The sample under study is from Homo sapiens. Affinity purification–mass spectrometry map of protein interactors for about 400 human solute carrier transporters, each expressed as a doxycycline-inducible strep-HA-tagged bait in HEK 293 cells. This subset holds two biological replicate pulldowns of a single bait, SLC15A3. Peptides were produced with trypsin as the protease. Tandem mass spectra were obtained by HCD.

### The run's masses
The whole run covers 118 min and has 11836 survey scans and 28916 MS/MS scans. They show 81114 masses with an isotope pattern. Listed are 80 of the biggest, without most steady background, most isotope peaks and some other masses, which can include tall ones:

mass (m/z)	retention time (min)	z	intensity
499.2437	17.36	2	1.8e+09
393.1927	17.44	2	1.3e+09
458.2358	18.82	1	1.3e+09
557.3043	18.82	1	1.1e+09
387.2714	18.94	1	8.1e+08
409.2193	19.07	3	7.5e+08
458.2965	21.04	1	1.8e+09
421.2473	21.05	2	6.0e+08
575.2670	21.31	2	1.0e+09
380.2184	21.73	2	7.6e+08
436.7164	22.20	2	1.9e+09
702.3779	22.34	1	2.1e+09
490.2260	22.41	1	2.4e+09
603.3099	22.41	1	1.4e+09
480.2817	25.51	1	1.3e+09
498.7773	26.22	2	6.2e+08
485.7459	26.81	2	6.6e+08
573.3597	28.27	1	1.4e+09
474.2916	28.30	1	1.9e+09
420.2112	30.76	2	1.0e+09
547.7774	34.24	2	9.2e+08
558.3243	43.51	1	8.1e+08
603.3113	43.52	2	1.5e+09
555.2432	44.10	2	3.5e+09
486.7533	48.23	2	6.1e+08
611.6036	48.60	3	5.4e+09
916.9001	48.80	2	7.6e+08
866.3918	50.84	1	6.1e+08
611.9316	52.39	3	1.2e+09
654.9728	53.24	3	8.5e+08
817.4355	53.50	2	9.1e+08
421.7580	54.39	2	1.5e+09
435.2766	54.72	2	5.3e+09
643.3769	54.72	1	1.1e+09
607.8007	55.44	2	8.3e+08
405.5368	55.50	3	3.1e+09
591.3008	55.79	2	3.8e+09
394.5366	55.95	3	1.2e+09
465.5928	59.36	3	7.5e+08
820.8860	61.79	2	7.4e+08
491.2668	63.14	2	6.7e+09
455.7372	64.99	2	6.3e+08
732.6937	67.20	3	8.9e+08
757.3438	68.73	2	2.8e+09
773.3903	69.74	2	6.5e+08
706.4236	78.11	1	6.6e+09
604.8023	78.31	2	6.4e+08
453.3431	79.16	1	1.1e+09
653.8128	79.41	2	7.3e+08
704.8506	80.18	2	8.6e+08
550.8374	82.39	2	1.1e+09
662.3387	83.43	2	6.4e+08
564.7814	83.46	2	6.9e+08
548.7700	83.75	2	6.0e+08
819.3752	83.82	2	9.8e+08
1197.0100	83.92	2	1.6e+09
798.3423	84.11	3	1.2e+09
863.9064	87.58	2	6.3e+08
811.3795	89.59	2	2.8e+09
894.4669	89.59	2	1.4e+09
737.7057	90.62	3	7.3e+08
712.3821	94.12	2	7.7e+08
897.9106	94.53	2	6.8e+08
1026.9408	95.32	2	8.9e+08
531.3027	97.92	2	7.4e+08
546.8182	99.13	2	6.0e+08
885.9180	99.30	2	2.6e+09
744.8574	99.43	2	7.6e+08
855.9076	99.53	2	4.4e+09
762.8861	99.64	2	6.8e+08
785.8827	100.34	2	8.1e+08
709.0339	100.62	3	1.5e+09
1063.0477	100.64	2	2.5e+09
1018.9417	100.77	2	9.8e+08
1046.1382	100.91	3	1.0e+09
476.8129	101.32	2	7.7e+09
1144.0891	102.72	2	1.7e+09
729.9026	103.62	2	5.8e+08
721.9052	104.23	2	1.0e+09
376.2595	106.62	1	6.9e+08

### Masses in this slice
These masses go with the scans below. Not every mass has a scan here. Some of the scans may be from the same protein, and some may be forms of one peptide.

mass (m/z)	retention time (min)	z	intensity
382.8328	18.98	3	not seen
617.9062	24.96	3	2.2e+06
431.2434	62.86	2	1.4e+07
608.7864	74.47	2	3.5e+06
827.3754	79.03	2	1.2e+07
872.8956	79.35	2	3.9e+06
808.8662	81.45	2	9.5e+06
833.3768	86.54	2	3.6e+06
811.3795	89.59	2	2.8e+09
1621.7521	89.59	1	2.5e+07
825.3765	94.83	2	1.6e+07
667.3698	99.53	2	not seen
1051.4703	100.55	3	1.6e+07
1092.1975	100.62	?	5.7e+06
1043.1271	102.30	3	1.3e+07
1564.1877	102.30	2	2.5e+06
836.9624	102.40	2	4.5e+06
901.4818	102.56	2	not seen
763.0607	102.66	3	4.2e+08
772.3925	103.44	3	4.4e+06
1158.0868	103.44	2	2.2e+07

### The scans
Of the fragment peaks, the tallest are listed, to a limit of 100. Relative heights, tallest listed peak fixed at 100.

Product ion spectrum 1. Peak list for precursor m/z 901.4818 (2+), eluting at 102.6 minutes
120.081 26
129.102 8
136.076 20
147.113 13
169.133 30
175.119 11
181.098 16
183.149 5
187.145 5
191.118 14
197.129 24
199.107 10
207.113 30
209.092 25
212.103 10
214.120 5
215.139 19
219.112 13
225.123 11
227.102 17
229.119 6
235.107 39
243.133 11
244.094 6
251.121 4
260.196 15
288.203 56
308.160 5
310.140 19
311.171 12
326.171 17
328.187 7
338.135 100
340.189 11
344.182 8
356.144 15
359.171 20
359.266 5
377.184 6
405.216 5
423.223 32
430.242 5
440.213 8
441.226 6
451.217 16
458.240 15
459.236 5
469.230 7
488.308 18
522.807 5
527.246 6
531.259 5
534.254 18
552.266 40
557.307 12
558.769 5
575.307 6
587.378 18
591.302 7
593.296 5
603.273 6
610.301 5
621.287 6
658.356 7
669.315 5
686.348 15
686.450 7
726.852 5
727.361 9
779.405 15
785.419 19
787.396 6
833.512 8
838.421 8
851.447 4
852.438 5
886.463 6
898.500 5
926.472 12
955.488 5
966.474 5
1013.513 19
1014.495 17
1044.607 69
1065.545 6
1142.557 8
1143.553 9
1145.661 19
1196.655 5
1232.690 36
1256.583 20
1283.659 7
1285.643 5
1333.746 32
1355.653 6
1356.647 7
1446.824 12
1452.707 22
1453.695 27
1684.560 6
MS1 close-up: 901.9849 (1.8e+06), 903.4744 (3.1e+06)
Candidates:
- EPELTSTPNFVVEVIK (prob. 0.99)
Annotation: Imm-F 120.081; y1-18 129.102; y1 147.113; a2 199.107; b2-18 209.092; b2 227.102; y2 260.196; internal ELT-18 326.171; internal VVE 328.187; b3-18 338.135; internal PEL 340.189; internal ELT 344.182; b3 356.144; internal PNF 359.171; y3 359.266; b4-18 451.217; internal PNFV 458.240; b4 469.230; y4 488.308; y9^2 522.807; b5-18 552.266; internal PNFVV 557.307; y5 587.378; y12-18^2 658.356; internal PNFVVE 686.348; y6 686.450; y7 833.512; y9 1044.607; y10 1145.661; y11 1232.690; y12 1333.746; y13 1446.824

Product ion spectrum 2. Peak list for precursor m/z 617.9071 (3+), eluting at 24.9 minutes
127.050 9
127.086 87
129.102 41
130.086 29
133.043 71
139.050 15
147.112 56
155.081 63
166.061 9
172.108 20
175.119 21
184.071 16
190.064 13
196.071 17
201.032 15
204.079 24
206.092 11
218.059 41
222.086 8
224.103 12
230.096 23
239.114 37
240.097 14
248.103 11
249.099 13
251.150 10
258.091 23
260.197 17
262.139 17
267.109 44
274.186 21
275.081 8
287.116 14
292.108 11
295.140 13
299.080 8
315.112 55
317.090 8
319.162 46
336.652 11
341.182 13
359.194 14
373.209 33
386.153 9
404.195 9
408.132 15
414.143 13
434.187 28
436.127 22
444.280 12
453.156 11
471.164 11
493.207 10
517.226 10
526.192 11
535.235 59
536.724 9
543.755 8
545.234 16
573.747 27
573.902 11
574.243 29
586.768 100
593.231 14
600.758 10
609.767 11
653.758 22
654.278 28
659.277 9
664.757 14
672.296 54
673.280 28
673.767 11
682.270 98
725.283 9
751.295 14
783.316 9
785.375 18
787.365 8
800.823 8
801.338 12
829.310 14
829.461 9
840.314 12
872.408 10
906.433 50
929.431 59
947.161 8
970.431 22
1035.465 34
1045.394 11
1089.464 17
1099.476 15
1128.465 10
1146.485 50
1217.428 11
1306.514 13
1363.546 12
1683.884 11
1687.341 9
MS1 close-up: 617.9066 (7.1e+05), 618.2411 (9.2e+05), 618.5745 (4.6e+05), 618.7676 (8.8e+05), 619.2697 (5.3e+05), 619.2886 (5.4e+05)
Candidates:
- PC(cam)AC(cam)GC(cam)GC(cam)GSLHTDGDK (prob. 0.90)
Annotation: y1-18 129.102; y1-17 130.086; Imm-C(cam) 133.043; y1 147.112; a2 230.096; b2 258.091; y2 262.139; internal GC(cam)G 275.081; y3 319.162; y6^2 336.652; y4 434.187; y5-18 517.226; y5 535.235; y10-17^2 536.724; y10^2 545.234; y11^2 573.747; y12^2 653.758; y6-18 654.278; y6 672.296; y13^2 682.270; y7 785.375; y8 872.408; y9 929.431; y10 1089.464; y11-18 1128.465; y11 1146.485; y12 1306.514; y13 1363.546

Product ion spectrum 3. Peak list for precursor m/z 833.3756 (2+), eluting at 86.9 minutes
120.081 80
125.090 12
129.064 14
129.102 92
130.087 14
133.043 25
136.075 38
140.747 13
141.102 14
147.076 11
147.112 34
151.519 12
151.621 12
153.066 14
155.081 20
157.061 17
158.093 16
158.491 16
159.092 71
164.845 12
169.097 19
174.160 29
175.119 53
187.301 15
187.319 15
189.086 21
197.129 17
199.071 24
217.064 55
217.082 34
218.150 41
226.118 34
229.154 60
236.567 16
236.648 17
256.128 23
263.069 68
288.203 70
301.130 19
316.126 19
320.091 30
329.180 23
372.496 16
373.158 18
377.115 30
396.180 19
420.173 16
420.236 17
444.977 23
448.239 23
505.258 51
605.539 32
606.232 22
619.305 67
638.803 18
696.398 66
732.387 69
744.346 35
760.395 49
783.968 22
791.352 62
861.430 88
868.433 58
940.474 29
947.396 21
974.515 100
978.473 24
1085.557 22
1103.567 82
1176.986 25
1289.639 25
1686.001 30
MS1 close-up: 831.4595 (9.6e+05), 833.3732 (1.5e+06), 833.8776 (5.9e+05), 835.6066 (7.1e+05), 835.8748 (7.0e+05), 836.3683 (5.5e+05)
Candidates:
- M(ox)S(fo)GGWELELNGTEAK (prob. 0.75)
- (fo)-M(ox)SGGWELELNGTEAK (prob. 0.15)
Same sequence; the site is what is uncertain.
Annotation (first sequence): y1-18 129.102; y1-17 130.087; y1 147.112; Imm-W 159.092; b2-64 199.071; y2 218.150; b2 263.069; internal GGW 301.130; b3 320.091; y3-18 329.180; b4 377.115; y4 448.239; y5 505.258; y6 619.305; y7 732.387; y8 861.430; y9 974.515; y10-18 1085.557; y10 1103.567; y11 1289.639

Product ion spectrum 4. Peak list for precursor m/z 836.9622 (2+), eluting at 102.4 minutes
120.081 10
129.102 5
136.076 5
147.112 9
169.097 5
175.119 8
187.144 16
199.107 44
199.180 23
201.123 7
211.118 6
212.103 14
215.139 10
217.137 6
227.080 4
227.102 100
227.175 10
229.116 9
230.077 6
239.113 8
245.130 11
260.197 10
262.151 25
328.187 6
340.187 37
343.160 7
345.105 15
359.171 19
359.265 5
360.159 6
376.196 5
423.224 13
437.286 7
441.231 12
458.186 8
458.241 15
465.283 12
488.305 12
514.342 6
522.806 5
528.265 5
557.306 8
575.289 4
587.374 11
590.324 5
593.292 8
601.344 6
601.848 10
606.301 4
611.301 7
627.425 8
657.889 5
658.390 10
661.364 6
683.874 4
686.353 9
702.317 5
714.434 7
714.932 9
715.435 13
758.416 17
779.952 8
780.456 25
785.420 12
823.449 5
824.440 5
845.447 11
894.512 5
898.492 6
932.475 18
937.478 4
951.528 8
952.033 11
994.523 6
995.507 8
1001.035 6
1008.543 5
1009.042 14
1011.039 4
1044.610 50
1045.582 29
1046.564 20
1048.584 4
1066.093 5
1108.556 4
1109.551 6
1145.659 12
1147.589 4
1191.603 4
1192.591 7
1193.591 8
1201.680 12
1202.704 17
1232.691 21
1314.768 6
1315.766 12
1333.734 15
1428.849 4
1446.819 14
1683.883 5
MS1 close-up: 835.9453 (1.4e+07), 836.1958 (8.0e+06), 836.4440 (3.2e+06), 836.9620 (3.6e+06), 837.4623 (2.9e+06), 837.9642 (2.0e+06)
Relative to scan 1, this peptide measures about 129.04 Da lighter. The peaks in common include scan 1's y4, y5, y9, y9^2, y10, y11, y12 and y13. Moved by the same mass: that scan's b3 to 227.102 (b2 here), b4 to 340.187 (b3 here).
Candidates:
- PELTSTPNFVVEVIK (prob. 0.99)
Annotation: Imm-F 120.081; y1-18 129.102; y1 147.112; a2 199.107; b2 227.102; y2 260.197; internal VVE 328.187; b3 340.187; internal PNF 359.171; y3 359.265; b4-18 423.224; b4 441.231; internal PNFV 458.241; y4 488.305; y9^2 522.806; b5 528.265; internal PNFVV 557.306; y5 587.374; b6-18 611.301; internal PNFVVE 686.353; y9 1044.610; y10 1145.659; y11 1232.691; y12 1333.734; y13 1446.819

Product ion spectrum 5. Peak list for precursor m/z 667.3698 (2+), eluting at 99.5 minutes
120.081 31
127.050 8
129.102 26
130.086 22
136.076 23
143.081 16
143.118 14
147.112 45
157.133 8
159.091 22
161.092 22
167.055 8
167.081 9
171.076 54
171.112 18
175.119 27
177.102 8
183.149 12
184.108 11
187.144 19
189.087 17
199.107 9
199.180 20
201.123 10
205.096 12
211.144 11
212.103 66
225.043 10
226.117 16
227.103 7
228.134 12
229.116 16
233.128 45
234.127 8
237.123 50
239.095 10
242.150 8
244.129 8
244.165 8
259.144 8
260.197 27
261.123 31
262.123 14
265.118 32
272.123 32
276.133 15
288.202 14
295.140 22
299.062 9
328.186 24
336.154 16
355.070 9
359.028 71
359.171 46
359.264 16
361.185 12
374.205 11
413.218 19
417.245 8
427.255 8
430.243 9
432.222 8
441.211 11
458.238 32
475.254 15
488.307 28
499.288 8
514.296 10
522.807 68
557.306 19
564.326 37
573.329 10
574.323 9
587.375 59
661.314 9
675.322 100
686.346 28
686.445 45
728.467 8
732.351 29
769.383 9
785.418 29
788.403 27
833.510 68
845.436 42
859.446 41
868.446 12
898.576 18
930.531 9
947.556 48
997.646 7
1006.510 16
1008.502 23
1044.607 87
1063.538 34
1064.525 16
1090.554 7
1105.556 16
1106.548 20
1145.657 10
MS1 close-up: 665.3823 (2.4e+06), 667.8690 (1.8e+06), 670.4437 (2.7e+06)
Relative to scan 4, the neutral mass is about 339.18 Da lighter. The peaks in common include scan 4's y1, y2, y3, y4, y5, y9, y9^2 and y10. Moved by the same mass: that scan's b5 to 189.087 (b2 here).
Candidates:
- TSTPNFVVEVIK (prob. 0.99)
Annotation: Imm-F 120.081; y1-18 129.102; y1-17 130.086; y1 147.112; a2 161.092; b2-18 171.076; b2 189.087; y2 260.197; b3-18 272.123; internal VVE 328.186; internal PNF 359.171; y3 359.264; internal NFV 361.185; internal VVEV 427.255; internal PNFV 458.238; internal FVVE 475.254; y4 488.307; y9-17^2 514.296; y9^2 522.807; internal PNFVV 557.306; y10-18^2 564.326; y10^2 573.329; y5 587.375; internal PNFVVE 686.346; y6 686.445; y7 833.510; y8-17 930.531; y8 947.556; y9 1044.607; y10 1145.657

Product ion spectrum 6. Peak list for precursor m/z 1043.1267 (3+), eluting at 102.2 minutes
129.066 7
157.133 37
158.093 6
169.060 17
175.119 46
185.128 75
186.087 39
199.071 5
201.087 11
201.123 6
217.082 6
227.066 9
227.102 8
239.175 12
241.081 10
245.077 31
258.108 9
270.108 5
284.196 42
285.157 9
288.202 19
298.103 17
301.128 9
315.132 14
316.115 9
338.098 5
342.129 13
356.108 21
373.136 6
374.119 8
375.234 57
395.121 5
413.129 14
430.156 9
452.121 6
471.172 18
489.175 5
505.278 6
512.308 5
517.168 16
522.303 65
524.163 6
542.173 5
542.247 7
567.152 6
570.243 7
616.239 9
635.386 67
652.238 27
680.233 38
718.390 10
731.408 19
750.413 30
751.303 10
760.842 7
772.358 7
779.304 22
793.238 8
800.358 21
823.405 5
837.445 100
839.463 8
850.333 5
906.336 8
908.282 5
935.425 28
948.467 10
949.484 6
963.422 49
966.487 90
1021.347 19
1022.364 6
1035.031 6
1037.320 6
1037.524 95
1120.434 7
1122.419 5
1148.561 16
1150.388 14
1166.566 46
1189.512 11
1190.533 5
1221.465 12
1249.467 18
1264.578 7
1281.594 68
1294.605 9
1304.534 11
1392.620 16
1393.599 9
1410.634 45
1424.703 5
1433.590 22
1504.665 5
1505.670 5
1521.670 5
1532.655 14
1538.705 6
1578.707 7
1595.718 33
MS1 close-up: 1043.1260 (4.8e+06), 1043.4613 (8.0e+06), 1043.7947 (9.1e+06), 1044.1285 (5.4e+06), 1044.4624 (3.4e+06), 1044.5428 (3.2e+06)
Candidates:
- ALVLDC(triox)HYPEDEVGQEDEAESDIFSIR (prob. 0.85)
- none of these (prob. 0.15)
Annotation: a2 157.133; y1-17 158.093; y1 175.119; b2 185.128; internal GQ 186.087; internal ES-18 199.071; internal EA 201.087; internal SI 201.123; internal ES 217.082; internal ED-18 227.066; internal PE 227.102; internal ED 245.077; internal QE 258.108; b3 284.196; internal VGQ 285.157; y2 288.202; internal DEA-18 298.103; internal HY 301.128; internal GQE 315.132; internal DEA 316.115; internal PED 342.129; internal EDE-18 356.108; internal QED 373.136; internal EDE 374.119; y3 375.234; internal GQED 430.156; internal C(triox)HY 452.121; internal PEDE 471.172; y4-17 505.278; b5 512.308; internal LDC(triox)H 517.168; y4 522.303; internal DC(triox)HY 567.152; internal PEDEV 570.243; y5 635.386; y6 750.413; y13-18^2 760.842; b7 800.358; y7 837.445; a8 935.425; b8 963.422; y8 966.487; y9 1037.524; y10-18 1148.561; y10 1166.566; b10 1189.512; y11-17 1264.578; y11 1281.594; b11 1304.534; y12-18 1392.620; y12-17 1393.599; y12 1410.634; b12 1433.590; a13 1504.665; a13 isotope 1505.670; y13-17 1521.670; b13 1532.655; y13 1538.705; y14 1595.718

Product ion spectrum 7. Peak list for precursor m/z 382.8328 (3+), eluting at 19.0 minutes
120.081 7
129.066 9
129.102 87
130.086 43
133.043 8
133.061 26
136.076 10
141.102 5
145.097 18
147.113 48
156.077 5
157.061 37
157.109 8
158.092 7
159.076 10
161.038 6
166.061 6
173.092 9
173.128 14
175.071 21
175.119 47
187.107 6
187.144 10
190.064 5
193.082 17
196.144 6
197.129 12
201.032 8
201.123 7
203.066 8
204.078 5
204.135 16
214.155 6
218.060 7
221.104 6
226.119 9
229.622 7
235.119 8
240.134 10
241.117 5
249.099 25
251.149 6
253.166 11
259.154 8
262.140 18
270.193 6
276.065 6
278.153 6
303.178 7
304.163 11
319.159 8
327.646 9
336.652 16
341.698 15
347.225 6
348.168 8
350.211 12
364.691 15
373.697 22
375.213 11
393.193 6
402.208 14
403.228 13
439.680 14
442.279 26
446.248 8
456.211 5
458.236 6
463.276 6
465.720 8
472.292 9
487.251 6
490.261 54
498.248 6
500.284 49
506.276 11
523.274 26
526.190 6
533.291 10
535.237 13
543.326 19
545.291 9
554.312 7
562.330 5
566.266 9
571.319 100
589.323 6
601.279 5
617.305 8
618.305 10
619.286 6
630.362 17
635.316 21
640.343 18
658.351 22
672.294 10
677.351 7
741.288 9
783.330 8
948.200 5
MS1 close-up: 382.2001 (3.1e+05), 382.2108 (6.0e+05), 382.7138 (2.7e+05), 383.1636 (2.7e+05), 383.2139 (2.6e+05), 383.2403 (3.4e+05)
Compared with scan 2, the neutral mass is about 705.22 Da lighter. Recurring here: that scan's y1, y2, y3, y5, y6 and y6^2.
Candidates:
- GC(cam)GSLHTDGDK (prob. 0.90)
Annotation: y1-18 129.102; y1-17 130.086; Imm-C(cam) 133.043; y1 147.113; a2 190.064; b2 218.060; y2 262.140; y3 319.159; y6-18^2 327.646; y6^2 336.652; y7^2 393.193; y9-18^2 456.211; y5 535.237; y6 672.294

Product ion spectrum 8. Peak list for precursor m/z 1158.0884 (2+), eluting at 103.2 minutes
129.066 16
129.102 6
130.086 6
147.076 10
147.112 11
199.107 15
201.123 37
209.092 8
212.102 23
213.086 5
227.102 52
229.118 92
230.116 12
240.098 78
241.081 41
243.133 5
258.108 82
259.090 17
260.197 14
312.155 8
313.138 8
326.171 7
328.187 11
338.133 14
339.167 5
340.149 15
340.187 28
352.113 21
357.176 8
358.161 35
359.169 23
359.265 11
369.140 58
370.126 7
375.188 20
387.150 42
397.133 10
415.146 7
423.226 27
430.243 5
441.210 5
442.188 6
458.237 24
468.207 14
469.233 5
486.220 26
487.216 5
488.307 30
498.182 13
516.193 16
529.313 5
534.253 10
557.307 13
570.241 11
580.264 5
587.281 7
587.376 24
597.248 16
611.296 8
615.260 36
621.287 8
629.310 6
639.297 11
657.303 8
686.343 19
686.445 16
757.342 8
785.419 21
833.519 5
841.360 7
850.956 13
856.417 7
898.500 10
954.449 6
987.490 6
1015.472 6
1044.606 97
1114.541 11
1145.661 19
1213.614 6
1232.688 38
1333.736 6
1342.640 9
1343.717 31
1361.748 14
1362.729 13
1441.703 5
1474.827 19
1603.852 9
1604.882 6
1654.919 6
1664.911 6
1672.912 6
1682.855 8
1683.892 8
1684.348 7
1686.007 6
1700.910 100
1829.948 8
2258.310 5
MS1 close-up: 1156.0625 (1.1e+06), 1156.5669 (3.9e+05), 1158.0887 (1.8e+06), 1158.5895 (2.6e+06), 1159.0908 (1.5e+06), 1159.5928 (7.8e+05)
Against scan 1, the neutral mass is about 513.21 Da heavier. Shared peaks include scan 1's y3, y4, y5, y6, y7, y9, y10 and y11.
Candidates:
- VEEQEPELT(fo)STPNFVVEVIK (prob. 0.90)
Annotation: y1-18 129.102; y1-17 130.086; y1 147.112; internal TP 199.107; a2 201.123; internal EP-18 209.092; internal PN 212.102; internal EP 227.102; b2 229.118; internal EQ-28 230.116; internal EQ-18 240.098; internal EE-18 241.081; internal EL 243.133; internal EQ 258.108; internal EE 259.090; y2 260.197; internal VVE 328.187; b3-18 340.149; internal PEL 340.187; b3 358.161; internal PNF 359.169; y3 359.265; internal EEQ-18 369.140; internal EEQ 387.150; internal PNFV 458.237; b4-18 468.207; internal EPEL 469.233; b4 486.220; y4 488.307; internal EEQE 516.193; internal PNFVV 557.307; y5 587.376; b5-18 597.248; b5 615.260; y6 686.445; y7 833.519; b7 841.360; y15^2 850.956; b8 954.449; y9 1044.606; y10 1145.661; y11 1232.688; y12-18 1343.717; y12 1361.748; y13 1474.827; y14 1603.852; y15-17 1683.892; y15 1700.910; y16 1829.948

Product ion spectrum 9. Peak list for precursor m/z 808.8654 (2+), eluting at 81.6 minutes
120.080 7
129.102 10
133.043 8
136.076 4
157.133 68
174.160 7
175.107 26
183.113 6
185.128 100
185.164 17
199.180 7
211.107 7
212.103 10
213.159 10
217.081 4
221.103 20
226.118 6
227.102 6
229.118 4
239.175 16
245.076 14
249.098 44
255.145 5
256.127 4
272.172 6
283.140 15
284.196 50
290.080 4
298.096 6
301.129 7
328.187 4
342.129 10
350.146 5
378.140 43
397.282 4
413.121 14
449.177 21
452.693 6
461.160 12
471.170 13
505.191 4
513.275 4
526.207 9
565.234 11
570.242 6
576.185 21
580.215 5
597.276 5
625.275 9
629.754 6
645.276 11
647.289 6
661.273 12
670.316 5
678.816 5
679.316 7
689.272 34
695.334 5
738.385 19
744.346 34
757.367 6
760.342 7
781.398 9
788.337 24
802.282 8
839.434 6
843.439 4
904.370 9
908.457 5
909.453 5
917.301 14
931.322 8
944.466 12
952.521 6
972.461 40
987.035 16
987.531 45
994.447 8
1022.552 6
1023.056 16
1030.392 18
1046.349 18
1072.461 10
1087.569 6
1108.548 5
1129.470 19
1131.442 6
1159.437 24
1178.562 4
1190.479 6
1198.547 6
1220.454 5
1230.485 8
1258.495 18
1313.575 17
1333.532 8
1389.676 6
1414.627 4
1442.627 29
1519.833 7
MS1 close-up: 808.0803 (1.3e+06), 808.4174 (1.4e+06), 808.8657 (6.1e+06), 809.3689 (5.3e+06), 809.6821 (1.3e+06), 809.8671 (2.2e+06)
Candidates:
- ALVLDC(cam)HYPEDEVG (prob. 0.99)
Annotation: Imm-C(cam) 133.043; Imm-Y 136.076; a2 157.133; y2 175.107; b2 185.128; b3 284.196; internal VLD 328.187; internal PED 342.129; b4 397.282; internal DC(cam)H 413.121; internal C(cam)HY 461.160; internal PEDE 471.170; internal YPED 505.191; internal LDC(cam)H 526.207; internal PEDEV 570.242; internal DC(cam)HY 576.185; y6 645.276; a8 944.466; b8 972.461; b10 1198.547; y10 1220.454; b11 1313.575; y11 1333.532; a12 1414.627; b12 1442.627

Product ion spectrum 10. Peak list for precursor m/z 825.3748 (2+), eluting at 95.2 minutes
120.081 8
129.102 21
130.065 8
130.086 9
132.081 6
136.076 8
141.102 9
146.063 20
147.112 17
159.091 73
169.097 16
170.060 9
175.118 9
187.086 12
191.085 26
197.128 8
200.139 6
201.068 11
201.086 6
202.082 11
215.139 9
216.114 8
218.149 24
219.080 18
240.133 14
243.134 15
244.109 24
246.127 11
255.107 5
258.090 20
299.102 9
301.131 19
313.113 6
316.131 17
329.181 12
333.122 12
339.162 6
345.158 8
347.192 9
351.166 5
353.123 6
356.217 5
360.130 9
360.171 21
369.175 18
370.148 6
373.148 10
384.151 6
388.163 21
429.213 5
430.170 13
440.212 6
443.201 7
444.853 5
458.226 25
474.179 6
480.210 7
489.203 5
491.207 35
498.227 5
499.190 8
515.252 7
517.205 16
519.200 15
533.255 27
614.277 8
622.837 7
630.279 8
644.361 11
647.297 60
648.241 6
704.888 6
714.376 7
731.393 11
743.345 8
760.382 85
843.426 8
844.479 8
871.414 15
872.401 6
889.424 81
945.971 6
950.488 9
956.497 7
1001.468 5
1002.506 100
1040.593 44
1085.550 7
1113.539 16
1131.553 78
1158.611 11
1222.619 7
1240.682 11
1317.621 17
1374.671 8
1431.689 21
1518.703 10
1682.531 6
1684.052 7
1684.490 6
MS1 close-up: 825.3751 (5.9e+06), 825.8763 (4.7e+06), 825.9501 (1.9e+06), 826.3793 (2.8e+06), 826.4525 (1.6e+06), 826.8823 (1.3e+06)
Candidates:
- MSGGWELELNGT(fo)EAK (prob. 0.90)
Annotation: y1-18 129.102; y1-17 130.086; y1 147.112; Imm-W 159.091; a2 191.085; y2-18 200.139; b2-18 201.068; internal EA 201.086; internal SGG 202.082; internal EL-28 215.139; internal GW-28 216.114; y2 218.149; b2 219.080; internal EL 243.134; internal GW 244.109; b3-18 258.090; internal GGW 301.131; internal WE 316.131; y3-18 329.181; b4 333.122; y3 347.192; internal LEL 356.217; internal GWE 373.148; internal SGGW 388.163; internal WEL 429.213; internal GGWE 430.170; y4-18 458.226; a5 491.207; b5 519.200; y5 533.255; y6 647.297; b6 648.241; y7 760.382; y8-18 871.414; y8-17 872.401; y8 889.424; y9 1002.506; y10-18 1113.539; y10 1131.553; y11 1317.621; y14 1518.703

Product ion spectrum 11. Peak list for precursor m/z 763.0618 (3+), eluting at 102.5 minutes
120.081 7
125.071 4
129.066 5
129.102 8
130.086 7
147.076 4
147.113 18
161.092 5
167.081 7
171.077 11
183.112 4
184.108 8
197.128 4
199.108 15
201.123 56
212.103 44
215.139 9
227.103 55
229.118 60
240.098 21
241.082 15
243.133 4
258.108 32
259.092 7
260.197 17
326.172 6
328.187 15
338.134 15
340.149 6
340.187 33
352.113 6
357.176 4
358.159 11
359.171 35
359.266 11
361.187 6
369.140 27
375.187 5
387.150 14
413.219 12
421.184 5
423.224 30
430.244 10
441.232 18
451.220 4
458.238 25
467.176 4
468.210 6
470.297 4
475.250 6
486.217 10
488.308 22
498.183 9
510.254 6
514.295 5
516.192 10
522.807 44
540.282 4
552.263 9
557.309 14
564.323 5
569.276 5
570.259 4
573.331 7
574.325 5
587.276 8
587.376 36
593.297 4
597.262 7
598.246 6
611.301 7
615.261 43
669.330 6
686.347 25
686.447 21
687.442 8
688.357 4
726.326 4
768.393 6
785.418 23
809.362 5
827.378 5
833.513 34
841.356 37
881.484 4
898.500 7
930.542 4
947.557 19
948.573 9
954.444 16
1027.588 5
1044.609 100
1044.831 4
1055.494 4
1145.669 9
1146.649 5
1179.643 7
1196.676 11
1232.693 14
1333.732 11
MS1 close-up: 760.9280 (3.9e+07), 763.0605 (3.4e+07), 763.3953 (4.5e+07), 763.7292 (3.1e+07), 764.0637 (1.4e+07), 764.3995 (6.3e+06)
Against scan 8, this peptide measures about 28.00 Da lighter. Shared peaks include scan 8's y2, y3, y4, y5, y6, y7, y9 and y11. Shifted by that mass: that scan's y12 to 1333.732.
Candidates:
- VEEQEPELTSTPNFVVEVIK (prob. 0.99)
Annotation: Imm-F 120.081; y1-18 129.102; y1-17 130.086; y1 147.113; internal PN-28 184.108; internal LT-18 197.128; internal TP 199.108; a2 201.123; internal PN 212.103; internal LT 215.139; internal EP 227.103; b2 229.118; internal EQ-18 240.098; internal EE-18 241.082; internal EL 243.133; internal EQ 258.108; internal EE 259.092; y2 260.197; internal VVE 328.187; b3-18 340.149; internal PEL 340.187; b3 358.159; internal PNF 359.171; y3 359.266; internal NFV 361.187; internal EEQ-18 369.140; internal EEQ 387.150; internal PELT 441.232; internal PNFV 458.238; b4-18 468.210; y4-18 470.297; b4 486.217; y4 488.308; y9-17^2 514.295; internal EEQE 516.192; y9^2 522.807; internal PNFVV 557.309; y10-18^2 564.323; y10^2 573.331; y5 587.376; b5 615.261; internal PNFVVE 686.347; y6 686.447; y7 833.513; b7 841.356; y8 947.557; b8 954.444; y9-17 1027.588; y9 1044.609; b9 1055.494; y11 1232.693; y12 1333.732

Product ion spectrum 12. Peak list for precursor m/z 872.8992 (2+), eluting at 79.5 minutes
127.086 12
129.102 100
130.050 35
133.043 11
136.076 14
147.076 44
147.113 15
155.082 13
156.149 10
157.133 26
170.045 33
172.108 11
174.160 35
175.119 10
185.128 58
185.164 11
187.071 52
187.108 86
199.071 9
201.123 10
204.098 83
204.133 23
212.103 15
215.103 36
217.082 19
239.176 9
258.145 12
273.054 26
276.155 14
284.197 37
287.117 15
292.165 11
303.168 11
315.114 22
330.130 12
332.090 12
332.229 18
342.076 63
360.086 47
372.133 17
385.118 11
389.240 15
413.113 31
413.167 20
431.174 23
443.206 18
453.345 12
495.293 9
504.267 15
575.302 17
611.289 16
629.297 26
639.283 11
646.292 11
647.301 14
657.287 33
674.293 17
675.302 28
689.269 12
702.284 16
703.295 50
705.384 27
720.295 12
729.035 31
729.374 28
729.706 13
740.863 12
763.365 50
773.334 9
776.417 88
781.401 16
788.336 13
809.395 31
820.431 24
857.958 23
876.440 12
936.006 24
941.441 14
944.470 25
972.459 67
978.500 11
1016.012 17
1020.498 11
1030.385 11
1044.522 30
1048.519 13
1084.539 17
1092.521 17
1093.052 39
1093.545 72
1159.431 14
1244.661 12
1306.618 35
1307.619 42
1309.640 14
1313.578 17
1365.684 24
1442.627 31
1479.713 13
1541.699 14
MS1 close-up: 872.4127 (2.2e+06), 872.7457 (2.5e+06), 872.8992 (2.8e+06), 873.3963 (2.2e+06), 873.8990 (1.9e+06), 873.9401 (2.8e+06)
Relative to scan 9, this peptide measures about 128.07 Da heavier. The peaks in common include scan 9's b2, b3, b8, b11 and b12. Shifted by that mass: scan 9's y2 to 303.168 (y3 here), y6 to 773.334 (y7 here).
Candidates:
- ALVLDC(cam)HYPEDEVGQ (prob. 0.99)
Annotation: y1-17 130.050; Imm-C(cam) 133.043; Imm-Y 136.076; y1 147.076; a2 157.133; b2 185.128; y2-17 187.071; y2 204.098; b3 284.197; y3 303.168; b11^2 657.287; y7 773.334; a7 781.401; b7 809.395; a8 944.470; b8 972.459; b11 1313.578; b12 1442.627; b13 1541.699

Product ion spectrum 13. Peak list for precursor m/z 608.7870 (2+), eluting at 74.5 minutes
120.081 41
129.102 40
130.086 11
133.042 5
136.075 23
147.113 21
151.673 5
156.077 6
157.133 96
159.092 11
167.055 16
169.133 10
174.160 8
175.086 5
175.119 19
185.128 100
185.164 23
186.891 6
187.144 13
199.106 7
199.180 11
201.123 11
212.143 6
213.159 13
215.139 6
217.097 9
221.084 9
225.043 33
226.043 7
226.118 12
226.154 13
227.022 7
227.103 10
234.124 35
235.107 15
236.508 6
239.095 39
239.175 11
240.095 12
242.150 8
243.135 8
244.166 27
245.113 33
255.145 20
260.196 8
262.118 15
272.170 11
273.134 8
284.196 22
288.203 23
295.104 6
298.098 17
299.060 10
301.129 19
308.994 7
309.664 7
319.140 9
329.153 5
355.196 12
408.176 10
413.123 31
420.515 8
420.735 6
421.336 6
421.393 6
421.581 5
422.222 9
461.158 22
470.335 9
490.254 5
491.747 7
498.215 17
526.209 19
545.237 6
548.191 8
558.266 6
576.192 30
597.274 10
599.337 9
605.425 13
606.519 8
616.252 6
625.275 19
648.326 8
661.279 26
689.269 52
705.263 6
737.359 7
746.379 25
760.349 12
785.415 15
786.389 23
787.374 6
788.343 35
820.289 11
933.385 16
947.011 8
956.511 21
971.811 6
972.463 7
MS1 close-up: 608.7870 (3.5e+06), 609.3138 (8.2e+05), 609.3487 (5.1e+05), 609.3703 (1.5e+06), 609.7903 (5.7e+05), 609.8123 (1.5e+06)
Compared with scan 9, this peptide measures about 400.16 Da lighter. Shared peaks include that scan's b2, b3 and b8. Moved by the same mass: that scan's y6 to 245.113 (y2 here), y10 to 820.289 (y6 here), y11 to 933.385 (y7 here).
Candidates:
- ALVLDC(cam)HYPE (prob. 0.99)
Annotation: Imm-C(cam) 133.042; Imm-Y 136.075; a2 157.133; b2 185.128; y2-18 227.103; y2 245.113; b3 284.196; y3 408.176; internal DC(cam)H 413.123; internal C(cam)HY 461.158; internal LDC(cam)H 526.209; y4 545.237; y5 705.263; y6 820.289; y7 933.385; b8 972.463

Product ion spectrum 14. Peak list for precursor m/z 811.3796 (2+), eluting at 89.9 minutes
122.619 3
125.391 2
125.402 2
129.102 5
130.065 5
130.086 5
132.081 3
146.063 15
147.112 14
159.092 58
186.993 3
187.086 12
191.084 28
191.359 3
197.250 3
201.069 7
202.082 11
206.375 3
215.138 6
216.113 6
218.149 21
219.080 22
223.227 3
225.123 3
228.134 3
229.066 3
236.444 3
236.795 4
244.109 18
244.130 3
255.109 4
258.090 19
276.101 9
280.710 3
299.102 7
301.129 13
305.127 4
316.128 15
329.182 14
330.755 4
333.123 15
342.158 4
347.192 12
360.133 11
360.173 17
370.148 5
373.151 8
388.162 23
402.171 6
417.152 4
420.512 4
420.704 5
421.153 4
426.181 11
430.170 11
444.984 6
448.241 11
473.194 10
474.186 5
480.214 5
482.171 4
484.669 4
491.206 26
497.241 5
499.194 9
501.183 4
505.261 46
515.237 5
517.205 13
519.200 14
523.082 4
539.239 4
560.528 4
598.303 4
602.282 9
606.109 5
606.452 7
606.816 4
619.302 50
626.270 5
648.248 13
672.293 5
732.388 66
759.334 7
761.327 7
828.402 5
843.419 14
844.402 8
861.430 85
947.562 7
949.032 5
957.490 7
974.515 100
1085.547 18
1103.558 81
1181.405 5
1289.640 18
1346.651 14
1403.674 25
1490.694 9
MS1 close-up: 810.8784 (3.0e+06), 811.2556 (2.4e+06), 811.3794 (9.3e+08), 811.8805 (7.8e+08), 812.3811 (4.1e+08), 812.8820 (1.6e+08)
Relative to scan 10, the neutral mass is about 27.99 Da lighter. Shared peaks include scan 10's b2, b4, b5, b6, y1, y2 and y3. Moved by the same mass: scan 10's y5 to 505.261, y6 to 619.302, y7 to 732.388, y8 to 861.430, y9 to 974.515.
Candidates:
- MSGGWELELNGTEAK (prob. 0.99)
Annotation: y1-18 129.102; y1-17 130.086; y1 147.112; Imm-W 159.092; a2 191.084; b2-18 201.069; internal SGG 202.082; internal GW-28 216.113; y2 218.149; b2 219.080; internal LN 228.134; internal GW 244.109; b3-18 258.090; b3 276.101; internal GGW 301.129; a4 305.127; internal WE 316.128; y3-18 329.182; b4 333.123; y3 347.192; internal GWE 373.151; internal SGGW 388.162; internal GGWE 430.170; y4 448.241; a5 491.206; y5 505.261; b5 519.200; y6-17 602.282; y6 619.302; b6 648.248; y7 732.388; b7 761.327; y8-18 843.419; y8-17 844.402; y8 861.430; y9-17 957.490; y9 974.515; y10-18 1085.547; y10 1103.558; y11 1289.640; y12 1346.651; y13 1403.674; y14 1490.694

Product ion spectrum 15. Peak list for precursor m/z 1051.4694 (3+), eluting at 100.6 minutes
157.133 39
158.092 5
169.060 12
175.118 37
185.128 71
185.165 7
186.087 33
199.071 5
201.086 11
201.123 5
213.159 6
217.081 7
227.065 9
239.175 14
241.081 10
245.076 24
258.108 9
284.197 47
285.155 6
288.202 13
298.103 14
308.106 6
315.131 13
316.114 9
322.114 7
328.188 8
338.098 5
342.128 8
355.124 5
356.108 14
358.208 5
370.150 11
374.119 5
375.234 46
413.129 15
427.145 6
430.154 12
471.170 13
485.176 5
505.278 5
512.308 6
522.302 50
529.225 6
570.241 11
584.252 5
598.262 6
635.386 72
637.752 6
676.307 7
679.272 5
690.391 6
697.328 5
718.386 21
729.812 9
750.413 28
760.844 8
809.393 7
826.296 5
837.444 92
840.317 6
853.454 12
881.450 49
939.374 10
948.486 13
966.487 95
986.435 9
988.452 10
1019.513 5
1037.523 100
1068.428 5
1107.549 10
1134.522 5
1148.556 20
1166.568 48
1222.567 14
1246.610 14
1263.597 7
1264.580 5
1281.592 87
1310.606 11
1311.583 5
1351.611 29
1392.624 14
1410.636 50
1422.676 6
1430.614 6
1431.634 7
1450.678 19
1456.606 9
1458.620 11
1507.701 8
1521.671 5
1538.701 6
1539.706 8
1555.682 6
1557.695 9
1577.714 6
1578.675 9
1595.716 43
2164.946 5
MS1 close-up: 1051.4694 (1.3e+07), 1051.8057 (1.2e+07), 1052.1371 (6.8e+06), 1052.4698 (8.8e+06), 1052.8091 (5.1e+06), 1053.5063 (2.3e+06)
Compared with scan 6, this peptide measures about 25.03 Da heavier. Recurring here: scan 6's y7, y8, y9, y10, y11, y12, y13 and y14. Shifted by that mass: scan 6's b8 to 988.452, b12 to 1458.620, b13 to 1557.695.
Candidates:
- ALVLDC(cam)H(ox)YPEDEVGQEDEAESDIFSIR (prob. 0.55)
- ALVLDC(cam)HYP(ox)EDEVGQEDEAESDIFSIR (prob. 0.05)
- none of these (prob. 0.40)
Same sequence; the site is what is uncertain.
Annotation (first sequence): a2 157.133; y1-17 158.092; y1 175.118; b2 185.128; internal LV-28 185.165; internal GQ 186.087; internal ES-18 199.071; internal EA 201.086; internal SI 201.123; internal LV 213.159; internal ES 217.081; internal ED-18 227.065; internal ED 245.076; internal QE 258.108; b3 284.197; internal VGQ 285.155; y2 288.202; internal DEA-18 298.103; internal GQE 315.131; internal DEA 316.114; internal VLD 328.188; internal PED 342.128; internal EDE-18 356.108; y3-17 358.208; internal EDE 374.119; y3 375.234; internal GQED 430.154; internal PEDE 471.170; y4-17 505.278; b5 512.308; y4 522.302; internal PEDEV 570.241; y5 635.386; b12^2 729.812; y6 750.413; y13-18^2 760.844; y7 837.444; y8 966.487; b8 988.452; y9-18 1019.513; y9 1037.523; y10-18 1148.556; y10 1166.568; y11 1281.592; y12-18 1392.624; y12 1410.636; a12 1430.614; b12 1458.620; y13-17 1521.671; y13 1538.701; y13 isotope 1539.706; b13 1557.695; y14-18 1577.714; y14-17 1578.675; y14 1595.716; y19 2164.946

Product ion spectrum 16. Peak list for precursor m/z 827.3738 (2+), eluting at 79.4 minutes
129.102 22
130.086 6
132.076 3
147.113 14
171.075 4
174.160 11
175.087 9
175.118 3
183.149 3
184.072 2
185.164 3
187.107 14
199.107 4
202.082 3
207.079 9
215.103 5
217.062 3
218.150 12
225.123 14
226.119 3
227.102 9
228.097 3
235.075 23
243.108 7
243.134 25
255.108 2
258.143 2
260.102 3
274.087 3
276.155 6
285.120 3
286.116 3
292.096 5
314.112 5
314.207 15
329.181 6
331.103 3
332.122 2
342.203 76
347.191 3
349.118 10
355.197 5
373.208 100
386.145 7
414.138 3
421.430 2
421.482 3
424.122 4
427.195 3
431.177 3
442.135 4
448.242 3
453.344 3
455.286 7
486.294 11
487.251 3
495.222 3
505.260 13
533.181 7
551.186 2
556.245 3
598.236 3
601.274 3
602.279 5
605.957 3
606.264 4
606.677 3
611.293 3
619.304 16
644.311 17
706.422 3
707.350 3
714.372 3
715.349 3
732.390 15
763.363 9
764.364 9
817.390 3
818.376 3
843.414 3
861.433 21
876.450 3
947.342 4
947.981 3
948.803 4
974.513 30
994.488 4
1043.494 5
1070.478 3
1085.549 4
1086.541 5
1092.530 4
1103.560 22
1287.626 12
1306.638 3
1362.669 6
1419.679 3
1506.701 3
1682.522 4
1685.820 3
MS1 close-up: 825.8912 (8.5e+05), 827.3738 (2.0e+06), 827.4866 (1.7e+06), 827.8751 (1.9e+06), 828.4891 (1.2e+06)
Compared with scan 14, this peptide measures about 31.99 Da heavier. The peaks in common include that scan's y3, y4, y5, y6, y7, y8, y9 and y10. Moved by the same mass: that scan's b5 to 551.186.
Candidates:
- M(ox)SGGW(ox)ELELNGTEAK (prob. 0.90)
Annotation: y1-18 129.102; y1-17 130.086; y1 147.113; b2-64 171.075; internal SGG-18 184.072; internal SGG 202.082; a2 207.079; b2-18 217.062; y2 218.150; b3-64 228.097; b2 235.075; b3-18 274.087; b4-64 285.120; b3 292.096; y3-18 329.181; b4-18 331.103; y3 347.191; b4 349.118; y4 448.242; y5-18 487.251; y5 505.260; b5-18 533.181; b5 551.186; y6-17 602.279; y6 619.304; y11-18^2 644.311; y7-18 714.372; y7 732.390; prec-18^2 818.376; y8-18 843.414; y8 861.433; y9 974.513; y10-18 1085.549; y10-17 1086.541; y10 1103.560; y11-18 1287.626; y12 1362.669; y13 1419.679; y14 1506.701

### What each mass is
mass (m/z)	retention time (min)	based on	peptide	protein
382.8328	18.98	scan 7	GC(cam)GSLHTDGDK	C1QBP
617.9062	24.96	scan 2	PC(cam)AC(cam)GC(cam)GC(cam)GSLHTDGDK	C1QBP
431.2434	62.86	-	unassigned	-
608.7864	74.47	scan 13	ALVLDC(cam)HYPE	C1QBP
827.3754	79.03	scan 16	M(ox)SGGW(ox)ELELNGTEAK	C1QBP
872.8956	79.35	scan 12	ALVLDC(cam)HYPEDEVGQ	C1QBP
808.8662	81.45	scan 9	ALVLDC(cam)HYPEDEVG	C1QBP
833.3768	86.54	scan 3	M(ox)S(fo)GGWELELNGTEAK (site uncertain)	C1QBP
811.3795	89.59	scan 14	MSGGWELELNGTEAK	C1QBP
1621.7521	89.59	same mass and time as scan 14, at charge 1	MSGGWELELNGTEAK	C1QBP
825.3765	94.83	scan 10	MSGGWELELNGT(fo)EAK	C1QBP
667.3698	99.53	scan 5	TSTPNFVVEVIK	C1QBP
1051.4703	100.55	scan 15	ALVLDC(cam)H(ox)YPEDEVGQEDEAESDIFSIR (uncertain)	C1QBP, if the peptide is right
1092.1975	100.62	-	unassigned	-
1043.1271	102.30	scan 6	ALVLDC(triox)HYPEDEVGQEDEAESDIFSIR	C1QBP
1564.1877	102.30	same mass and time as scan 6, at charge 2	ALVLDC(triox)HYPEDEVGQEDEAESDIFSIR	C1QBP
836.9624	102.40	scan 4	PELTSTPNFVVEVIK	C1QBP
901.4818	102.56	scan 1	EPELTSTPNFVVEVIK	C1QBP
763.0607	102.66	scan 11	VEEQEPELTSTPNFVVEVIK	C1QBP
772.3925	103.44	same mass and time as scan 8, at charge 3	VEEQEPELT(fo)STPNFVVEVIK	C1QBP
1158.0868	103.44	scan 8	VEEQEPELT(fo)STPNFVVEVIK	C1QBP

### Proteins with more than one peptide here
- Scans 1, 2, 3, 4, 5, 6, 7, 8, 9, 10, 11, 12, 13, 14 and 16: 11 peptides of Complement component 1 Q subcomponent-binding protein, mitochondrial (C1QBP, Q07021). These scans cover residues 64-80, 105-119, 155-174 and 181-207 of its 282 residues. Scan 15 may belong here too.